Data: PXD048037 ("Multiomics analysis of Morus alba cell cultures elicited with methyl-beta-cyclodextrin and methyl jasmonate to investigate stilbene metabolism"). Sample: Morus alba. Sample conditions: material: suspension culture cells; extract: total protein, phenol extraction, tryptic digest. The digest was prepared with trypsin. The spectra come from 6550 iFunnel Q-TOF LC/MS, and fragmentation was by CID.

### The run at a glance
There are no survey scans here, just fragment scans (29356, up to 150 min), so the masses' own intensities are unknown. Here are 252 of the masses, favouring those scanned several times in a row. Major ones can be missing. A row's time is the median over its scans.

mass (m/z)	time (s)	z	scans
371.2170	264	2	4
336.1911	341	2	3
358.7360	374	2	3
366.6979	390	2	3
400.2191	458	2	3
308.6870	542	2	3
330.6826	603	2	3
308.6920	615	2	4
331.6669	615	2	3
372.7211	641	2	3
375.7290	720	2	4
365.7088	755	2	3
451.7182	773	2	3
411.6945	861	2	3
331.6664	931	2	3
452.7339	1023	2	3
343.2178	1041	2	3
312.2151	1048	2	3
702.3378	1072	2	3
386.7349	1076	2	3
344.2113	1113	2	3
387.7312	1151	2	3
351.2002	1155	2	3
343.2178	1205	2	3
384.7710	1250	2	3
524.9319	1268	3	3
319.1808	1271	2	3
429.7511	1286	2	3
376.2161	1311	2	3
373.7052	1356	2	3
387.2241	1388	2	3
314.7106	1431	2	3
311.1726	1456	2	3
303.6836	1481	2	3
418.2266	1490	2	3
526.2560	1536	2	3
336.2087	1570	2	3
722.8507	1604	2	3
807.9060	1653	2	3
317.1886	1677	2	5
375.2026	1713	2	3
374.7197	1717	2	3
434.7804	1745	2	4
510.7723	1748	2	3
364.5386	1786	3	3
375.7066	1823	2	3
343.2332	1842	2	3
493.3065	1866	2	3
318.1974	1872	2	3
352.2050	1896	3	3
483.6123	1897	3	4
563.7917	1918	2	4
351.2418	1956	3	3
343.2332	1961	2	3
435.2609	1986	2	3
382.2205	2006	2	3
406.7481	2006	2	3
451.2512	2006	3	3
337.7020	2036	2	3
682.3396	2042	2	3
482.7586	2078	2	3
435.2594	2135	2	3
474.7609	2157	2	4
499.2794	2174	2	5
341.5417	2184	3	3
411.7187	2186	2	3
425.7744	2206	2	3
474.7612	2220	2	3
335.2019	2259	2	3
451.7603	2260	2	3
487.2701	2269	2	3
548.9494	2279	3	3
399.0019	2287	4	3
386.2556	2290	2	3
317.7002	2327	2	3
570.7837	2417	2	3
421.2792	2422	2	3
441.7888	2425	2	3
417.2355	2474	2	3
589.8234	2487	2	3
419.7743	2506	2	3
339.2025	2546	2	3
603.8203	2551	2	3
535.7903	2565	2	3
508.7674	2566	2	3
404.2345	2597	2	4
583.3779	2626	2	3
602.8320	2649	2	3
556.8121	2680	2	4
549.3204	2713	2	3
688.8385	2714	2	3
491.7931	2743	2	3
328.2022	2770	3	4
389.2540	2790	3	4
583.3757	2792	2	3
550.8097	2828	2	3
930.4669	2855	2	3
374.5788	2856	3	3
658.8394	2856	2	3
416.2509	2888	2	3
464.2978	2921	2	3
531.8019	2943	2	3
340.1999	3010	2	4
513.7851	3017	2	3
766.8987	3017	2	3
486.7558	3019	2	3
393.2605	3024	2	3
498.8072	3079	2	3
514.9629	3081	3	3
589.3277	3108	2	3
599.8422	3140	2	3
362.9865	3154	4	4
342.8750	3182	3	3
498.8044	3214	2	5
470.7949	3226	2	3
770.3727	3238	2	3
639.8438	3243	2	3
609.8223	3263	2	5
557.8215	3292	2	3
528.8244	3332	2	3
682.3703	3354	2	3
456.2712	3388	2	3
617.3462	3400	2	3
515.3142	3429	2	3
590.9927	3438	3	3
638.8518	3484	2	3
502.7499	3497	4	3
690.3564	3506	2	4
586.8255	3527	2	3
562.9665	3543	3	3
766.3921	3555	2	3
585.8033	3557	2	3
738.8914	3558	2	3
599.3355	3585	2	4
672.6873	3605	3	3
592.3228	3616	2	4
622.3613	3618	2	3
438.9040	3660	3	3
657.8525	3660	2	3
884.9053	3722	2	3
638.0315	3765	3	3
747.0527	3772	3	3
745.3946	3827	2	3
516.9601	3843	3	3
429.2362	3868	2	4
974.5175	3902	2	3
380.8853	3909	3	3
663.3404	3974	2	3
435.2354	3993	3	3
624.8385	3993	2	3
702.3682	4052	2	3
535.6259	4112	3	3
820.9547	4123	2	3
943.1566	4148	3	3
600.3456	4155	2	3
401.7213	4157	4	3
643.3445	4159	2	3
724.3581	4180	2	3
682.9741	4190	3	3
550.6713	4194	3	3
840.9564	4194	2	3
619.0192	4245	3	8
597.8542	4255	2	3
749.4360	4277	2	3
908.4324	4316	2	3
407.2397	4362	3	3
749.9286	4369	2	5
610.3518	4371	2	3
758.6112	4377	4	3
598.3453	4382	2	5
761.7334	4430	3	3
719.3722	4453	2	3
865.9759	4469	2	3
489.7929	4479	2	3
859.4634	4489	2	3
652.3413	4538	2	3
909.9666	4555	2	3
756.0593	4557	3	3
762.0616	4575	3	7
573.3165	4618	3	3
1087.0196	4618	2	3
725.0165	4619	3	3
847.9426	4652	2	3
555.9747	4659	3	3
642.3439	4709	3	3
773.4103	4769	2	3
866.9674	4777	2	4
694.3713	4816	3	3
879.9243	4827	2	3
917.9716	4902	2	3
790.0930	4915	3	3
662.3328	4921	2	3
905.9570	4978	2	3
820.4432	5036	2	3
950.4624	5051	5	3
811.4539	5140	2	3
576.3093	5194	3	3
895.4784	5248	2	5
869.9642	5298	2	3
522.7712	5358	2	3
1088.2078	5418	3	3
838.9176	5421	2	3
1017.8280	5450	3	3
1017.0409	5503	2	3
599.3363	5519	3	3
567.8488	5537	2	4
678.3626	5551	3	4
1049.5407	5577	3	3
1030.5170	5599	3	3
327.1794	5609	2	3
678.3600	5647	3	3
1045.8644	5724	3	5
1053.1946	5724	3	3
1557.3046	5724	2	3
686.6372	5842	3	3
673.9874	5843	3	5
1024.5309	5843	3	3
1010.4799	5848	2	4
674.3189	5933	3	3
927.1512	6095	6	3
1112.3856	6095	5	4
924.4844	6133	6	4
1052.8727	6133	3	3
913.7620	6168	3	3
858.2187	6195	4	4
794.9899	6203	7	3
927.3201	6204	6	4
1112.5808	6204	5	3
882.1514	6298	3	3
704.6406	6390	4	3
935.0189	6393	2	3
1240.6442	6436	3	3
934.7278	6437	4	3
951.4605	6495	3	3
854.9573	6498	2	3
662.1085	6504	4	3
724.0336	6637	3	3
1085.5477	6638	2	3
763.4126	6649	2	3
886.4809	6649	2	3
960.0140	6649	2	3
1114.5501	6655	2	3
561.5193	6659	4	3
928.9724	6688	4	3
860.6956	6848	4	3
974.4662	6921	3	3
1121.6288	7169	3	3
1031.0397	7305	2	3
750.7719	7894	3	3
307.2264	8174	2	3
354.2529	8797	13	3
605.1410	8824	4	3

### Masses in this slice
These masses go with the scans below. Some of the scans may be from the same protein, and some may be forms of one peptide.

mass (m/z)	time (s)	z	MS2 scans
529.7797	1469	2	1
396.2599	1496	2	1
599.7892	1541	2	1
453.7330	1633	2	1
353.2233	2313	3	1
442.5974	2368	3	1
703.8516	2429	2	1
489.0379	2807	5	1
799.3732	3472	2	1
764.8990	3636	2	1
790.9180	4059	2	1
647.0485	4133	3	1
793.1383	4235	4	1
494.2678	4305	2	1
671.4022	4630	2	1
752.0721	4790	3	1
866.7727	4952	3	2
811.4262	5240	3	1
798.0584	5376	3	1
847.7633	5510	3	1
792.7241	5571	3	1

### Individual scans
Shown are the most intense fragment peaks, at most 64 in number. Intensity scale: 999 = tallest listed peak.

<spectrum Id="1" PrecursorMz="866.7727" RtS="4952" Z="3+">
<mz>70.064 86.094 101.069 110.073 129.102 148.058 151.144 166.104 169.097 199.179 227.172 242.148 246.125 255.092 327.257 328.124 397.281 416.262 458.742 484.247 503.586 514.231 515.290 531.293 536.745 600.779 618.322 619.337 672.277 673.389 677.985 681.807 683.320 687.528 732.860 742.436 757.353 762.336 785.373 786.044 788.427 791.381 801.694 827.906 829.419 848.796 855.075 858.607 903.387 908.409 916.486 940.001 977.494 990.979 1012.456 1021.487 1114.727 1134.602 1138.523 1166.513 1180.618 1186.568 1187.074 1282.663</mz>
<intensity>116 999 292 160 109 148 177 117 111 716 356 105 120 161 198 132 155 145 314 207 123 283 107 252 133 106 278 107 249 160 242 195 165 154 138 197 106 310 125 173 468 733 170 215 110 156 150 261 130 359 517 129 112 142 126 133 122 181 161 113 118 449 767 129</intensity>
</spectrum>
Labelled peaks: 416.26 is y4, 531.29 is y5, 618.32 is y6, 788.43 is y8, 916.49 is y9, 458.74 is y9^2, 515.29 is y10^2, 732.86 is y13^2, 1186.57 is y22^2, 791.38 is y22^3, 227.17 is b2, 1021.49 is b10, 785.37 is b14^2, 990.98 is b18^2, 199.18 is a2, 242.15 is internal GAL, 70.06 is imm P, 86.09 is imm L/I, 110.07 is imm H, 1187.07 is y22^2 isotope
Candidates, best first:
#1 ILPADSEHSAIFQC(+57.02)IQGLSDGALR (probable, 90%)

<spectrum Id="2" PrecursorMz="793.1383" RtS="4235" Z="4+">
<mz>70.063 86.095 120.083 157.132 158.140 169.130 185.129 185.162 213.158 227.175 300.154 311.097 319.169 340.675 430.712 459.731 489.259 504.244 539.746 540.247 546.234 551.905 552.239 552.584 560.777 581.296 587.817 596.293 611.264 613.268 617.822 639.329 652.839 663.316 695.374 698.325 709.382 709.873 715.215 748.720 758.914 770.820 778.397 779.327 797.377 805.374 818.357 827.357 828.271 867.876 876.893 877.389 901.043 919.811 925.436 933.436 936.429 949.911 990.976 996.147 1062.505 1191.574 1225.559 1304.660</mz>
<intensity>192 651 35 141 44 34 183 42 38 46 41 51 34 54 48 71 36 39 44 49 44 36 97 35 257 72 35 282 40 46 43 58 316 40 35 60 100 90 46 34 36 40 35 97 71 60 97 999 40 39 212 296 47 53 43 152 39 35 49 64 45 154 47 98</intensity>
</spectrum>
Labelled peaks: 319.17 is y3, 581.30 is y5, 797.38 is y7, 925.44 is y8, 1062.51 is y9, 1225.56 is y10, 827.36 is y14^2, 551.91 is y14^3, 876.89 is y15^2, 933.44 is y16^2, 185.13 is b2, 698.33 is b7, 560.78 is b11^2, 1191.57 is b12, 596.29 is b12^2, 1304.66 is b13, 652.84 is b13^2, 709.38 is b14^2, 758.91 is b15^2, 818.36 is y14-18^2, 867.88 is y15-18^2, 157.13 is a2, 213.16 is internal IV, 227.18 is internal LI, 300.15 is internal LDA, 70.06 is imm P, 86.10 is imm L/I, 877.39 is y15^2 isotope
Candidates, best first:
#1 ALMASHSPPLDALIVPSEDYHQSEYVSGR (probable, 90%)

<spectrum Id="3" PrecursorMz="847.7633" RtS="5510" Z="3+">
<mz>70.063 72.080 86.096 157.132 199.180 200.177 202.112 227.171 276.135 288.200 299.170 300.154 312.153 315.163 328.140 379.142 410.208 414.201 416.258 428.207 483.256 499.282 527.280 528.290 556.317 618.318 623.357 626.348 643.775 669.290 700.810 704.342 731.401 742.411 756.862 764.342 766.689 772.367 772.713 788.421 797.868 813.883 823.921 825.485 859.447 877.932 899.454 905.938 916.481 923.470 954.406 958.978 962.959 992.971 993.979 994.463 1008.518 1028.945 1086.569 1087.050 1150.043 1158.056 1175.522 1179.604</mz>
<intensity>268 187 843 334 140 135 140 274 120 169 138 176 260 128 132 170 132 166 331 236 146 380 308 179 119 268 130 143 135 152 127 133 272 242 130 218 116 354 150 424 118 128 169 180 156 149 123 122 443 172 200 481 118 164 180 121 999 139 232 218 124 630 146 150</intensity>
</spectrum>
Against scan 1, this peptide measures about 57.03 Da lighter. Recurring here: scan 1's b2, y4, y6, y8 and y9. Moved by the same mass, divided by the ion's charge: scan 1's b14^2 to 756.86, y13^2 to 704.34, y22^2 to 1158.06, y22^3 to 772.37.
Labelled peaks: 288.20 is y2, 416.26 is y4, 618.32 is y6, 731.40 is y7, 788.42 is y8, 916.48 is y9, 704.34 is y13^2, 1158.06 is y22^2, 772.37 is y22^3, 227.17 is b2, 756.86 is b14^2, 905.94 is b17^2, 899.45 is y9-17, 199.18 is a2, 299.17 is internal IQG, 379.14 is internal FQC, 70.06 is imm P, 86.10 is imm L/I
Candidates, best first:
#1 ILPADSEHSAIFQCIQGLSDGALR (probable, 90%)

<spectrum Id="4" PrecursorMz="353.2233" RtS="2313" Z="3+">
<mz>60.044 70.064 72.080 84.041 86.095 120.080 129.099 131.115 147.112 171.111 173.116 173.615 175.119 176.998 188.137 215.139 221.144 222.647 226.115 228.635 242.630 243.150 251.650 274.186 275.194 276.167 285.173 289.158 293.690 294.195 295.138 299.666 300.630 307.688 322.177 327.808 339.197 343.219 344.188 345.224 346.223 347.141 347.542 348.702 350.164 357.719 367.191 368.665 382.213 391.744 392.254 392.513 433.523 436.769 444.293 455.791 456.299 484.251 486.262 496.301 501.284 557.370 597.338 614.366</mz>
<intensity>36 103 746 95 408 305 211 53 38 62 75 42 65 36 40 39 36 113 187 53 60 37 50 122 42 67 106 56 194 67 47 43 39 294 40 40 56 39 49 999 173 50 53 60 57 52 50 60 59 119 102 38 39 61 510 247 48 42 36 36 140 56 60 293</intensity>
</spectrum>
Labelled peaks: 175.12 is y1, 274.19 is y2, 345.22 is y3, 173.12 is y3^2, 444.29 is y4, 222.65 is y4^2, 557.37 is y5, 343.22 is y6^2, 391.74 is y7^2, 455.79 is y8^2, 276.17 is b2, 501.28 is b4, 614.37 is b5, 307.69 is b5^2, 484.25 is b4-17, 242.63 is b4-17^2, 597.34 is b5-17, 348.70 is b6-17^2, 347.54 is parent-17^3, 171.11 is internal VA, 70.06 is imm P, 72.08 is imm V, 86.10 is imm L/I, 120.08 is imm F
Candidates, best first:
#1 FKPQIVAVR (confident, 99%)

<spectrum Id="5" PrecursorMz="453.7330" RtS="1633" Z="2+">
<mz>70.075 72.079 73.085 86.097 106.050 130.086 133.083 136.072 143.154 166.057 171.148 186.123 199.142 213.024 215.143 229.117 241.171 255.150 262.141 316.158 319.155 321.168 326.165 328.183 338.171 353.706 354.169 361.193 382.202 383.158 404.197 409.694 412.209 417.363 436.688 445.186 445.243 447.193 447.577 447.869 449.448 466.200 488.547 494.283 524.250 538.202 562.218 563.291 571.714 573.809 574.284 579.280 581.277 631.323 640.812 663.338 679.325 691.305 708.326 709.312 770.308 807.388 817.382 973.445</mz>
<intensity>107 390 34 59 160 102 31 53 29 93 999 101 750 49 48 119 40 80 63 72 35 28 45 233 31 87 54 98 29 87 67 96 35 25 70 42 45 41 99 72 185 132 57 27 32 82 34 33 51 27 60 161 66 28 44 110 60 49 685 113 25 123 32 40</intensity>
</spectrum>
Labelled peaks: 262.14 is y2, 466.20 is y4, 579.28 is y5, 708.33 is y6, 807.39 is y7, 404.20 is y7^2, 199.14 is b2, 328.18 is b3, 130.09 is y1-17, 691.31 is y6-17, 171.15 is a2, 229.12 is internal VE, 447.19 is internal ELTC, 72.08 is imm V, 86.10 is imm L/I
Candidates, best first:
#1 VVELTCDK (probable, 95%)

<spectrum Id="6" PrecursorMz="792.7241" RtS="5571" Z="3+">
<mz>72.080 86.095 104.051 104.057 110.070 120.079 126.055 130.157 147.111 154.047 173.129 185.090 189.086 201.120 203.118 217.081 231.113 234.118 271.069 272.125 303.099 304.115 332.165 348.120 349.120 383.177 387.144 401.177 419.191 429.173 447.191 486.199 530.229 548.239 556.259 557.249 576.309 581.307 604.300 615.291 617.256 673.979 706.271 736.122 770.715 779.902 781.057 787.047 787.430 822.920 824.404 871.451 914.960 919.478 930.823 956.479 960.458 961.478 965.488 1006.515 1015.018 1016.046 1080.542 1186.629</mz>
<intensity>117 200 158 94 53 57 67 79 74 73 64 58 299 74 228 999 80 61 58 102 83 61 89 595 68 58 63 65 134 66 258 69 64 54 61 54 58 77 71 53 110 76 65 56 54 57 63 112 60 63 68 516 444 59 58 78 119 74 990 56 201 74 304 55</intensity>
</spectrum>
Labelled peaks: 960.46 is y7, 1186.63 is y9, 822.92 is y13^2, 871.45 is y14^2, 914.96 is y15^2, 965.49 is y16^2, 1015.02 is y17^2, 1080.54 is y18^2, 217.08 is b2, 348.12 is b3, 447.19 is b4, 548.24 is b5, 956.48 is y16-18^2, 1006.52 is y17-17^2, 429.17 is b4-18, 530.23 is b5-18, 617.26 is b6-18, 189.09 is a2, 787.05 is parent-17^3, 185.09 is internal SP, 231.11 is internal MV, 272.13 is internal SPS, 332.17 is internal MVT, 556.26 is internal PSLEE, 72.08 is imm V, 86.10 is imm L/I, 104.05 is imm M, 110.07 is imm H
Candidates, best first:
#1 SEMVTSPSLEEIIHYDLWAR (probable, 90%)

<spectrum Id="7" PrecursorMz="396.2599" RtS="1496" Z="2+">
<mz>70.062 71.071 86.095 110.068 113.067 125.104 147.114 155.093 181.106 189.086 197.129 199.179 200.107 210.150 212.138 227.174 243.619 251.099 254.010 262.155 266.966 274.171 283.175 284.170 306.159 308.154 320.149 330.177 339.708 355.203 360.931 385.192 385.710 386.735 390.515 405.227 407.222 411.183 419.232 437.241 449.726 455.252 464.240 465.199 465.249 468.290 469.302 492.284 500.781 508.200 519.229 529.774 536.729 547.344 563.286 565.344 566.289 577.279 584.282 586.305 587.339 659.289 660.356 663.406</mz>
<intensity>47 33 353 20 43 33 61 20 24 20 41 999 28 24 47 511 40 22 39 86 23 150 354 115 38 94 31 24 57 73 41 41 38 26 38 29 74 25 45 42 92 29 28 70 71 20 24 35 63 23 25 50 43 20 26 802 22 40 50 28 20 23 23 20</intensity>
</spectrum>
Labelled peaks: 147.11 is y1, 284.17 is y2, 355.20 is y3, 468.29 is y4, 565.34 is y5, 283.18 is y5^2, 227.17 is b2, 199.18 is a2, 70.06 is imm P, 86.10 is imm L/I, 110.07 is imm H
Candidates, best first:
#1 ILPLAHK (probable, 90%)

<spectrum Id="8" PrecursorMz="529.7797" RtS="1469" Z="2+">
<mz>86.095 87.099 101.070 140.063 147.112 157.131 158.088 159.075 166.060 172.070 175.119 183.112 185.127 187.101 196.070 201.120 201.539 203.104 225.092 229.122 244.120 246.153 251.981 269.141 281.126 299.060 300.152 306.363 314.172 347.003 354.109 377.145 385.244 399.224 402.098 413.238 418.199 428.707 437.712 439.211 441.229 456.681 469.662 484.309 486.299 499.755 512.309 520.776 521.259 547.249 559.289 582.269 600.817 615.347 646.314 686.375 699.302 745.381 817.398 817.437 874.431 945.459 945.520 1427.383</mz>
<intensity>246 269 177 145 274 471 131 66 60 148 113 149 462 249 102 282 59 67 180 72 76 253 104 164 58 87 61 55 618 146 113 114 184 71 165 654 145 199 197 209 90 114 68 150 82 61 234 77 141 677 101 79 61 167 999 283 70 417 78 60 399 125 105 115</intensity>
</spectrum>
Labelled peaks: 175.12 is y1, 246.15 is y2, 418.20 is y4, 547.25 is y5, 646.31 is y6, 745.38 is y7, 874.43 is y8, 437.71 is y8^2, 945.46 is y9, 185.13 is b2, 314.17 is b3, 413.24 is b4, 512.31 is b5, 428.71 is y8-18^2, 157.13 is a2, 385.24 is a4, 484.31 is a5, 520.78 is parent-18^2, 521.26 is parent-17^2, 300.15 is internal AEV, 399.22 is internal AEVV, 86.10 is imm L/I
Candidates, best first:
#1 LAEVVEGDAR (confident, 99%)

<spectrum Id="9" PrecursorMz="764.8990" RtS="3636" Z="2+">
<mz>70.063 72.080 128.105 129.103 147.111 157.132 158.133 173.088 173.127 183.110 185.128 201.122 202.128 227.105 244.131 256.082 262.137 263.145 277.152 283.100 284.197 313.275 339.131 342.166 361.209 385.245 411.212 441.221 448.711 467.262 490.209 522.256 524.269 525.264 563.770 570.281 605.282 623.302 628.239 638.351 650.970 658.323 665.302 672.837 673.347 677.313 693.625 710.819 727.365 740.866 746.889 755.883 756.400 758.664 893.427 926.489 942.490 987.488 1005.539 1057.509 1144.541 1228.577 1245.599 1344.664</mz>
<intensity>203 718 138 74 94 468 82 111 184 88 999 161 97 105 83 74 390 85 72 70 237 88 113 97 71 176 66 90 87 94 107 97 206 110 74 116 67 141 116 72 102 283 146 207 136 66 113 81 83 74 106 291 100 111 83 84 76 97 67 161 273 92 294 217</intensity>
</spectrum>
Labelled peaks: 147.11 is y1, 262.14 is y2, 361.21 is y3, 524.27 is y4, 942.49 is y8, 1057.51 is y9, 1144.54 is y10, 1245.60 is y11, 623.30 is y11^2, 1344.66 is y12, 672.84 is y12^2, 185.13 is b2, 284.20 is b3, 385.25 is b4, 1005.54 is b10, 129.10 is y1-18, 244.13 is y2-18, 563.77 is y10-18^2, 1228.58 is y11-17, 727.37 is b8-18, 157.13 is a2, 755.88 is parent-18^2, 173.13 is internal VT-28, 183.11 is internal VT-18, 201.12 is internal VT, 277.15 is internal IY, 72.08 is imm V
Candidates, best first:
#1 AIVTSDSAFIYVDK (confident, 99%)

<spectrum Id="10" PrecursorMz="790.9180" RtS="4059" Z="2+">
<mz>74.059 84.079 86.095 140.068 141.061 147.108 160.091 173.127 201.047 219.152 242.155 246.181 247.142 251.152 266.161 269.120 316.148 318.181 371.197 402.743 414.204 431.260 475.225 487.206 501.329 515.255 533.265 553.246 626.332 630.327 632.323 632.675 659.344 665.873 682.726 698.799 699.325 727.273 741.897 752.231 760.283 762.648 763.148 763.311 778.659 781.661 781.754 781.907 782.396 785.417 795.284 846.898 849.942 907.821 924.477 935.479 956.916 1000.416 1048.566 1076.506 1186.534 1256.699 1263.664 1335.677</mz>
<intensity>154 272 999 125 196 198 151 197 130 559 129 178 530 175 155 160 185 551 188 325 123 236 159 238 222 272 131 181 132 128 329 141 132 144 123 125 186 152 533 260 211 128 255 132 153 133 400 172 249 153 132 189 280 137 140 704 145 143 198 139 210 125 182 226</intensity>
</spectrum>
Labelled peaks: 246.18 is y2, 935.48 is y8, 1048.57 is y9, 1263.66 is y11, 632.32 is y11^2, 247.14 is b2, 318.18 is b3, 533.27 is b5, 1335.68 is b12, 659.34 is y12-17^2, 515.26 is b5-18, 219.15 is a2, 781.91 is parent-18^2, 782.40 is parent-17^2, 74.06 is imm T, 86.10 is imm L/I
Candidates, best first:
#1 VFASQISSDTWLVK (probable, 90%)

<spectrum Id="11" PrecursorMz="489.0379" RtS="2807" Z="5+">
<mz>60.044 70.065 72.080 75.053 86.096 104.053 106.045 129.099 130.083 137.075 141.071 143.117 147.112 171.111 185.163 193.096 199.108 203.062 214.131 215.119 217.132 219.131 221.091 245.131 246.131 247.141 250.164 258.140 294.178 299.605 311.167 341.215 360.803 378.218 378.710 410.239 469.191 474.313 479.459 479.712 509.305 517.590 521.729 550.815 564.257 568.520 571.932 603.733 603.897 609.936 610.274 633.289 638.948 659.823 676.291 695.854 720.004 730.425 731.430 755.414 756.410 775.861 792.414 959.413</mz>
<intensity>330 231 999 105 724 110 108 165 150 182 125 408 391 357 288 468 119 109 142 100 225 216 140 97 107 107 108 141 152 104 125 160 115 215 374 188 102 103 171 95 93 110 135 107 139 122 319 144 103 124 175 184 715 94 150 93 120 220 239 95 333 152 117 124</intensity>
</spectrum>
Labelled peaks: 147.11 is y1, 659.82 is y11^2, 609.94 is y15^3, 638.95 is y16^3, 171.11 is b2, 341.22 is b4, 130.08 is y1-17, 410.24 is b5-18, 509.31 is b6-18, 143.12 is a2, 258.14 is internal LGS, 60.04 is imm S, 72.08 is imm V, 86.10 is imm L/I, 104.05 is imm M, 610.27 is y15^3 isotope
Candidates, best first:
#1 AVLGSVSDYC(+57.02)AHHAHC(+57.02)SVMIVK (probable, 90%)

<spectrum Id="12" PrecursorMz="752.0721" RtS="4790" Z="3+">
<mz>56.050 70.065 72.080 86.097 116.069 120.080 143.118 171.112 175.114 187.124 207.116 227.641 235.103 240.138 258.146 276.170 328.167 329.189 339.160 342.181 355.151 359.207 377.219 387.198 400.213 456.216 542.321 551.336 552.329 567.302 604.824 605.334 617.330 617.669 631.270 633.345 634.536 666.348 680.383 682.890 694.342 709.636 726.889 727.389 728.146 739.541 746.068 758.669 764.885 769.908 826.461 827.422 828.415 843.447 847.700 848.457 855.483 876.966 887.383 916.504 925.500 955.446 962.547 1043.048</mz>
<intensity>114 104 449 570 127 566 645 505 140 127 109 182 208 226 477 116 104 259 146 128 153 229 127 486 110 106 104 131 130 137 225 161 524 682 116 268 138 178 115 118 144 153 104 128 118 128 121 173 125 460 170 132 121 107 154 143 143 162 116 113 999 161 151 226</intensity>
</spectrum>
Labelled peaks: 329.19 is y3, 855.48 is y7, 604.82 is y11^2, 633.35 is y12^2, 769.91 is y15^2, 826.46 is y16^2, 876.97 is y17^2, 925.50 is y18^2, 171.11 is b2, 258.15 is b3, 916.50 is y18-18^2, 240.14 is b3-18, 387.20 is b4-18, 143.12 is a2, 746.07 is parent-18^3, 70.07 is imm P, 72.08 is imm V, 86.10 is imm L/I, 120.08 is imm F
Candidates, best first:
#1 GLSFPTISSVGPNAAIIHYGPR (probable, 90%)

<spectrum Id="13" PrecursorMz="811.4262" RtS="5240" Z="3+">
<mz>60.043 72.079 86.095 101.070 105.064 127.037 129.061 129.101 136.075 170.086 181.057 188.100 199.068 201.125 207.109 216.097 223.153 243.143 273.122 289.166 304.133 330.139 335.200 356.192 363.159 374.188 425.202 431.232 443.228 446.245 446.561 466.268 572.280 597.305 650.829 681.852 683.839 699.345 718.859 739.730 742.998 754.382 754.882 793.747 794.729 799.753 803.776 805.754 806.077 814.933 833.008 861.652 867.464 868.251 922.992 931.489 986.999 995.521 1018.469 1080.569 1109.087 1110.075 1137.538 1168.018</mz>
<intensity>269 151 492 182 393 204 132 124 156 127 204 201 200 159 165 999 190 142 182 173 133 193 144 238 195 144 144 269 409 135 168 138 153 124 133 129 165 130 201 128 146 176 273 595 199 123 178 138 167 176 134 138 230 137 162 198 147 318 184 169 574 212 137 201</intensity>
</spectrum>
Labelled peaks: 431.23 is y4, 718.86 is y13^2, 754.38 is y14^2, 867.46 is y16^2, 931.49 is y17^2, 995.52 is y18^2, 1080.57 is y20^2, 1109.09 is y21^2, 739.73 is y21^3, 216.10 is b2, 273.12 is b3, 330.14 is b4, 443.23 is b5, 699.35 is b7, 446.25 is y8-17^2, 922.99 is y17-17^2, 987.00 is y18-17^2, 199.07 is b2-17, 188.10 is a2, 805.75 is parent-17^3, 356.19 is internal QGGI, 72.08 is imm V, 86.10 is imm L/I, 101.07 is imm Q, 754.88 is y14^2 isotope
Candidates, best first:
#1 SQGGIQQLLAAEQEAQHIVNAAR (probable, 90%)

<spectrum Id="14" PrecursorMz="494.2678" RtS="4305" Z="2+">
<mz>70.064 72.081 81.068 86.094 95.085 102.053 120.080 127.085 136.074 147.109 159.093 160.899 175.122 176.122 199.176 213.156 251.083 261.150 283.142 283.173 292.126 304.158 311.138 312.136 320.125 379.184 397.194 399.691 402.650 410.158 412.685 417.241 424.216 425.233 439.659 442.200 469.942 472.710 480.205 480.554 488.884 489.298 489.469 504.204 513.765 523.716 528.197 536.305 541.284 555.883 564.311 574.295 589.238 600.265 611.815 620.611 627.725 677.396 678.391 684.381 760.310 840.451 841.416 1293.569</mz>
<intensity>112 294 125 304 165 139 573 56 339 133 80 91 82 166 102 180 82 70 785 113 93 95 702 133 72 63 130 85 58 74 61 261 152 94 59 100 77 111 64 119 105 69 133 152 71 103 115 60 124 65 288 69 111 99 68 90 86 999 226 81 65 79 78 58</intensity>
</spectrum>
Labelled peaks: 175.12 is y1, 304.16 is y2, 417.24 is y3, 564.31 is y4, 677.40 is y5, 840.45 is y6, 311.14 is b2, 424.22 is b3, 684.38 is b5, 283.14 is a2, 86.09 is imm L/I, 102.05 is imm E, 120.08 is imm F, 136.07 is imm Y
Candidates, best first:
#1 FYLFLER (confident, 99%)

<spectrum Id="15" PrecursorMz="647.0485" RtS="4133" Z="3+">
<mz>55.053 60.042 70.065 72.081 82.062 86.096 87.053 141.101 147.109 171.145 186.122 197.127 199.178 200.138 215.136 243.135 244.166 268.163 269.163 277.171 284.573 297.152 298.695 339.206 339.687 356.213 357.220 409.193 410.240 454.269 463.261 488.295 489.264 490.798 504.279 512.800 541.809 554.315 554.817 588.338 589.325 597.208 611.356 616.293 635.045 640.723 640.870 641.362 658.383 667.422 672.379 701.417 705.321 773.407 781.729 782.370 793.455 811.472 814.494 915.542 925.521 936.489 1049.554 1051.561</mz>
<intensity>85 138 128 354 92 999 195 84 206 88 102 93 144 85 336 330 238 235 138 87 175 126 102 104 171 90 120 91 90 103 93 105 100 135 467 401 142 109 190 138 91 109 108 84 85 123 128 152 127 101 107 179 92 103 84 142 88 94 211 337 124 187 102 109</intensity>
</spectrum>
Labelled peaks: 489.26 is y4, 588.34 is y5, 701.42 is y6, 814.49 is y7, 915.54 is y8, 672.38 is y13^2, 298.70 is b6^2, 667.42 is b7, 811.47 is b9, 925.52 is b10, 463.26 is b10^2, 512.80 is b11^2, 357.22 is y3-17, 793.46 is b9-18, 504.28 is b11-17^2, 554.32 is b12-18^2, 554.82 is b12-17^2, 611.36 is b13-17^2, 641.36 is parent-17^3, 197.13 is internal TL-18, 215.14 is internal TL, 72.08 is imm V, 86.10 is imm L/I
Candidates, best first:
#1 RVVGLAAGSNVTLLVDQVK (confident, 99%)

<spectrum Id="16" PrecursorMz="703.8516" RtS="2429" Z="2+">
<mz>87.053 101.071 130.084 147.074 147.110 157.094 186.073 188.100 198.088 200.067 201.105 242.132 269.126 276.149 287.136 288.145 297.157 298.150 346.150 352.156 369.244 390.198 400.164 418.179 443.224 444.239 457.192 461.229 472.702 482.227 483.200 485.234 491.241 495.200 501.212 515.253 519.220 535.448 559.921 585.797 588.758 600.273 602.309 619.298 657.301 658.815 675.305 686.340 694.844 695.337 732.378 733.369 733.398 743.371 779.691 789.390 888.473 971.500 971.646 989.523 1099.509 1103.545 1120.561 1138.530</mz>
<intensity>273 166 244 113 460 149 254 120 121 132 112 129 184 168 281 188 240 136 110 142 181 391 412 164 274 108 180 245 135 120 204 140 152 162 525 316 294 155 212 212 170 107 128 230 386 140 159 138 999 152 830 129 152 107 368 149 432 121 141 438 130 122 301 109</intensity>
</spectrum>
Labelled peaks: 147.11 is y1, 276.15 is y2, 390.20 is y3, 461.23 is y4, 619.30 is y6, 732.38 is y7, 888.47 is y9, 989.52 is y10, 1120.56 is y11, 287.14 is b4, 418.18 is b5, 519.22 is b6, 675.31 is b8, 130.08 is y1-17, 443.22 is y4-18, 515.25 is y5-17, 971.50 is y10-18, 1103.55 is y11-17, 602.31 is y12-18^2, 269.13 is b4-18, 400.16 is b5-18, 501.21 is b6-18, 657.30 is b8-18, 101.07 is a2, 694.84 is parent-18^2, 695.34 is parent-17^2
Candidates, best first:
#1 AGGTMTGVLSAANEK (confident, 99%)

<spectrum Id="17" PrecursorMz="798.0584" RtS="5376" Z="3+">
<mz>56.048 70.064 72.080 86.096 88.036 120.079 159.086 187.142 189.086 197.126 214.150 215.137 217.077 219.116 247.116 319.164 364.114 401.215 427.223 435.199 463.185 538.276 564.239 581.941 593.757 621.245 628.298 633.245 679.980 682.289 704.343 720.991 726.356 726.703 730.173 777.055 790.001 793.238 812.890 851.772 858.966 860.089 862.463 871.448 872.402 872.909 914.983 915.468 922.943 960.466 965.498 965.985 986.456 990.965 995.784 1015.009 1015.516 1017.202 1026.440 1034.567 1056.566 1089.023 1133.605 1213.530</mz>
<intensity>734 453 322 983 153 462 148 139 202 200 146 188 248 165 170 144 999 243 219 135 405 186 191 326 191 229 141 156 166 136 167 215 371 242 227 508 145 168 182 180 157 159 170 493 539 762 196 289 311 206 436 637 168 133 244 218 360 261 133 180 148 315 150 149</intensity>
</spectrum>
Against scan 6, this peptide measures about 16.00 Da heavier. The peaks in common include scan 6's y7, y14^2, y16^2 and y17^2. Shifted by that mass: scan 6's b3 to 364.11, b4 to 463.19, b5 to 564.24.
Labelled peaks: 960.47 is y7, 871.45 is y14^2, 965.50 is y16^2, 1015.01 is y17^2, 364.11 is b3, 463.19 is b4, 564.24 is b5, 633.25 is b6-18, 189.09 is a2, 70.06 is imm P, 72.08 is imm V, 86.10 is imm L/I, 1015.52 is y17^2 isotope
Candidates, best first:
#1 SEM(+15.99)VTSPSLEEIIHYDLWAR (probable, 90%)

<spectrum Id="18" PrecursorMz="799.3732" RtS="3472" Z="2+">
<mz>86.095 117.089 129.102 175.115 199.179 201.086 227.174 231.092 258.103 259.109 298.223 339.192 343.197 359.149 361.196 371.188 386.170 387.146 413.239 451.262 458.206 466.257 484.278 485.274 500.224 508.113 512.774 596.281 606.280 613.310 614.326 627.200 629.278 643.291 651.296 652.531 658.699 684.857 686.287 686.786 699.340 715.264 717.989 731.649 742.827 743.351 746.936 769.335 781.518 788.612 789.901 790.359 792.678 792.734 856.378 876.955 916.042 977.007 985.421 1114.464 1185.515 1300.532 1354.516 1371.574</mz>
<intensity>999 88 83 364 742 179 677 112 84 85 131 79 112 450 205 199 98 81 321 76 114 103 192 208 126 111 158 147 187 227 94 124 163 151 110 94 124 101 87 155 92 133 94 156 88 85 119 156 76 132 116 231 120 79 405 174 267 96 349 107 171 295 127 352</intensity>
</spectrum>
Labelled peaks: 361.20 is y2, 606.28 is y4, 769.34 is y5, 856.38 is y6, 985.42 is y7, 1114.46 is y8, 1185.52 is y9, 1300.53 is y10, 1371.57 is y11, 686.29 is y11^2, 742.83 is y12^2, 227.17 is b2, 413.24 is b4, 484.28 is b5, 613.31 is b6, 1354.52 is y11-17, 466.26 is b5-18, 199.18 is a2, 790.36 is parent-18^2, 201.09 is internal AE, 86.10 is imm L/I
Candidates, best first:
#1 LIADAEESYNMWR (confident, 99%)

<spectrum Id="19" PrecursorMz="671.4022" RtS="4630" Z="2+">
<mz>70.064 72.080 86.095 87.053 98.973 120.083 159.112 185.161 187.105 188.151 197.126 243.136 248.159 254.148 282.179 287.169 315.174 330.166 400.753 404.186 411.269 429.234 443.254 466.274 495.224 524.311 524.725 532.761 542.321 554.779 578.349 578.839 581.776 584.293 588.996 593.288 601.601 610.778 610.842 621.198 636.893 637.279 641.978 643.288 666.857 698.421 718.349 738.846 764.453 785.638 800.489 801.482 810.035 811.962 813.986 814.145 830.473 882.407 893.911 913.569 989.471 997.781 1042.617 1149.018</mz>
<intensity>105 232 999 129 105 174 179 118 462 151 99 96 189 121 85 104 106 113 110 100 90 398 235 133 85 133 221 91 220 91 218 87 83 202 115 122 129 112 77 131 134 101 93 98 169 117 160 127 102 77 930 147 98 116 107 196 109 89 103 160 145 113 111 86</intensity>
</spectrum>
Labelled peaks: 800.49 is y8, 400.75 is y8^2, 913.57 is y9, 1042.62 is y10, 578.35 is y11^2, 187.11 is b2, 429.23 is b4, 542.32 is b5, 282.18 is b3-18, 524.31 is b5-18, 159.11 is a2, 243.14 is internal LE, 330.17 is internal SLE, 70.06 is imm P, 72.08 is imm V, 86.10 is imm L/I
Candidates, best first:
#1 VSLEIPVTLVSGK (probable, 90%)

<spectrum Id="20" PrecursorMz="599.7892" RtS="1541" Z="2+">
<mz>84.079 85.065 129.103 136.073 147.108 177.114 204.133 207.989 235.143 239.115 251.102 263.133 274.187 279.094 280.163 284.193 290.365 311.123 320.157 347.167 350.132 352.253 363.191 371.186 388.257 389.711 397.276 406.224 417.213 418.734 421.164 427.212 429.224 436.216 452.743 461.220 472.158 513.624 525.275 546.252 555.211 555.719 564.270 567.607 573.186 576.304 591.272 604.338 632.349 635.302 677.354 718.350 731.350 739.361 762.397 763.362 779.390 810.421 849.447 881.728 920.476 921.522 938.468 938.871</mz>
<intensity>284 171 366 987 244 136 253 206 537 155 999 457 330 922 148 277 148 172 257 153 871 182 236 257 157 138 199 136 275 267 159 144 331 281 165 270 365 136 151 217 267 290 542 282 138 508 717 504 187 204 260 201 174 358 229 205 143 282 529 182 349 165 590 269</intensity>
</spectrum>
Labelled peaks: 436.22 is y4, 564.27 is y5, 677.35 is y6, 389.71 is y7^2, 849.45 is y8, 920.48 is y9, 279.09 is b2, 350.13 is b3, 421.16 is b4, 635.30 is b6, 763.36 is b7, 251.10 is a2, 591.27 is parent-17^2, 136.07 is imm Y
Candidates, best first:
#1 DYAATLQSSSR (confident, 99%)

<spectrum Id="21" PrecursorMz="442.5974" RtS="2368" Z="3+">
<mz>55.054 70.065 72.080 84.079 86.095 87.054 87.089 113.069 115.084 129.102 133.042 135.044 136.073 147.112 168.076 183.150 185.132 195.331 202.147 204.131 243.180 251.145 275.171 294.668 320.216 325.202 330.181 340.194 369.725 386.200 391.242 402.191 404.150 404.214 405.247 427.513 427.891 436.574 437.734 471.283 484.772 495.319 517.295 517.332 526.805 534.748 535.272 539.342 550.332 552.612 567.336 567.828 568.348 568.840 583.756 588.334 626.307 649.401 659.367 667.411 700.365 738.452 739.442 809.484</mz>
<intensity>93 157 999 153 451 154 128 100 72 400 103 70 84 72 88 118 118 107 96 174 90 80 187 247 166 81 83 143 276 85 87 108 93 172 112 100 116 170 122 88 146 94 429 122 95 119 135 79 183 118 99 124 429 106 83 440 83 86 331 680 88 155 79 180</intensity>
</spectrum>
Labelled peaks: 147.11 is y1, 204.13 is y2, 275.17 is y3, 404.21 is y4, 517.30 is y5, 588.33 is y6, 294.67 is y6^2, 659.37 is y7, 568.35 is b6, 667.41 is b7, 738.45 is b8, 369.73 is b8^2, 809.48 is b9, 405.25 is b9^2, 129.10 is y1-18, 386.20 is y4-18, 550.33 is b6-18, 649.40 is b7-18, 325.20 is b7-18^2, 70.07 is imm P, 72.08 is imm V, 86.10 is imm L/I
Candidates, best first:
#1 AGLKPTVAAIEAGK (confident, 99%)

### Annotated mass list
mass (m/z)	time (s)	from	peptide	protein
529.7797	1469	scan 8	LAEVVEGDAR	Universal stress protein A-like protein (W9SMU1)
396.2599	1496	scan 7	ILPLAHK	DXR
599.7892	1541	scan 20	DYAATLQSSSR	DXR
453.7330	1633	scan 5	VVELTCDK	DXR
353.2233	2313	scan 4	FKPQIVAVR	DXR
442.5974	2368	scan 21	AGLKPTVAAIEAGK	DXR
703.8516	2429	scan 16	AGGTMTGVLSAANEK	DXR
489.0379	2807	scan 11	AVLGSVSDYC(+57.02)AHHAHC(+57.02)SVMIVK	Universal stress protein A-like protein (W9SMU1)
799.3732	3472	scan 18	LIADAEESYNMWR	NADH dehydrogenase [ubiquinone] 1 beta subcomplex subunit 9 (W9R9D4)
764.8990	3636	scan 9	AIVTSDSAFIYVDK	Putative Xaa-Pro aminopeptidase P (W9RAY7)
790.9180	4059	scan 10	VFASQISSDTWLVK	sucrose-phosphate phosphatase (W9SD97)
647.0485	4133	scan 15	RVVGLAAGSNVTLLVDQVK	DXR
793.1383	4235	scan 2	ALMASHSPPLDALIVPSEDYHQSEYVSGR	Putative Xaa-Pro aminopeptidase P (W9RAY7)
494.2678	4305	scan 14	FYLFLER	sucrose-phosphate phosphatase (W9SD97)
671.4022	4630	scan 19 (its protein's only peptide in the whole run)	VSLEIPVTLVSGK	Beta-galactosidase (W9R6T5) (rests on one peptide)
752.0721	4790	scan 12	GLSFPTISSVGPNAAIIHYGPR	Putative Xaa-Pro aminopeptidase P (W9RAY7)
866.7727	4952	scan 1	ILPADSEHSAIFQC(+57.02)IQGLSDGALR	DXR
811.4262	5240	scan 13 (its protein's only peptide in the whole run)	SQGGIQQLLAAEQEAQHIVNAAR	V-type proton ATPase subunit G (W9RX78) (rests on one peptide)
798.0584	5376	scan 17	SEM(+15.99)VTSPSLEEIIHYDLWAR	DXR
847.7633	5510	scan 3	ILPADSEHSAIFQCIQGLSDGALR	DXR
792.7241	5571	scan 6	SEMVTSPSLEEIIHYDLWAR	DXR

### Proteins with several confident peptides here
- Scans 1, 3, 4, 5, 6, 7, 15, 16, 17, 20 and 21: 9 peptides of 1-deoxy-D-xylulose-5-phosphate reductoisomerase (DXR, A0A1D8KVV4, Morus alba). These scans cover residues 102-120, 122-130, 178-191, 208-214, 219-242, 393-407, 425-432 and 435-465 of its 471 residues.
- Scans 2, 9 and 12: 3 peptides of Putative Xaa-Pro aminopeptidase P (L484_009039, W9RAY7, Morus notabilis). These scans cover residues 12-40, 218-231 and 420-441 of its 660 residues.
- Scans 8 and 11: 2 peptides of Universal stress protein A-like protein (L484_001248, W9SMU1, Morus notabilis). These scans cover residues 97-106 and 134-155 of its 161 residues.
- Scans 10 and 14: 2 peptides of sucrose-phosphate phosphatase (L484_006443, W9SD97, Morus notabilis). These scans cover residues 405-411 and 473-486 of its 519 residues.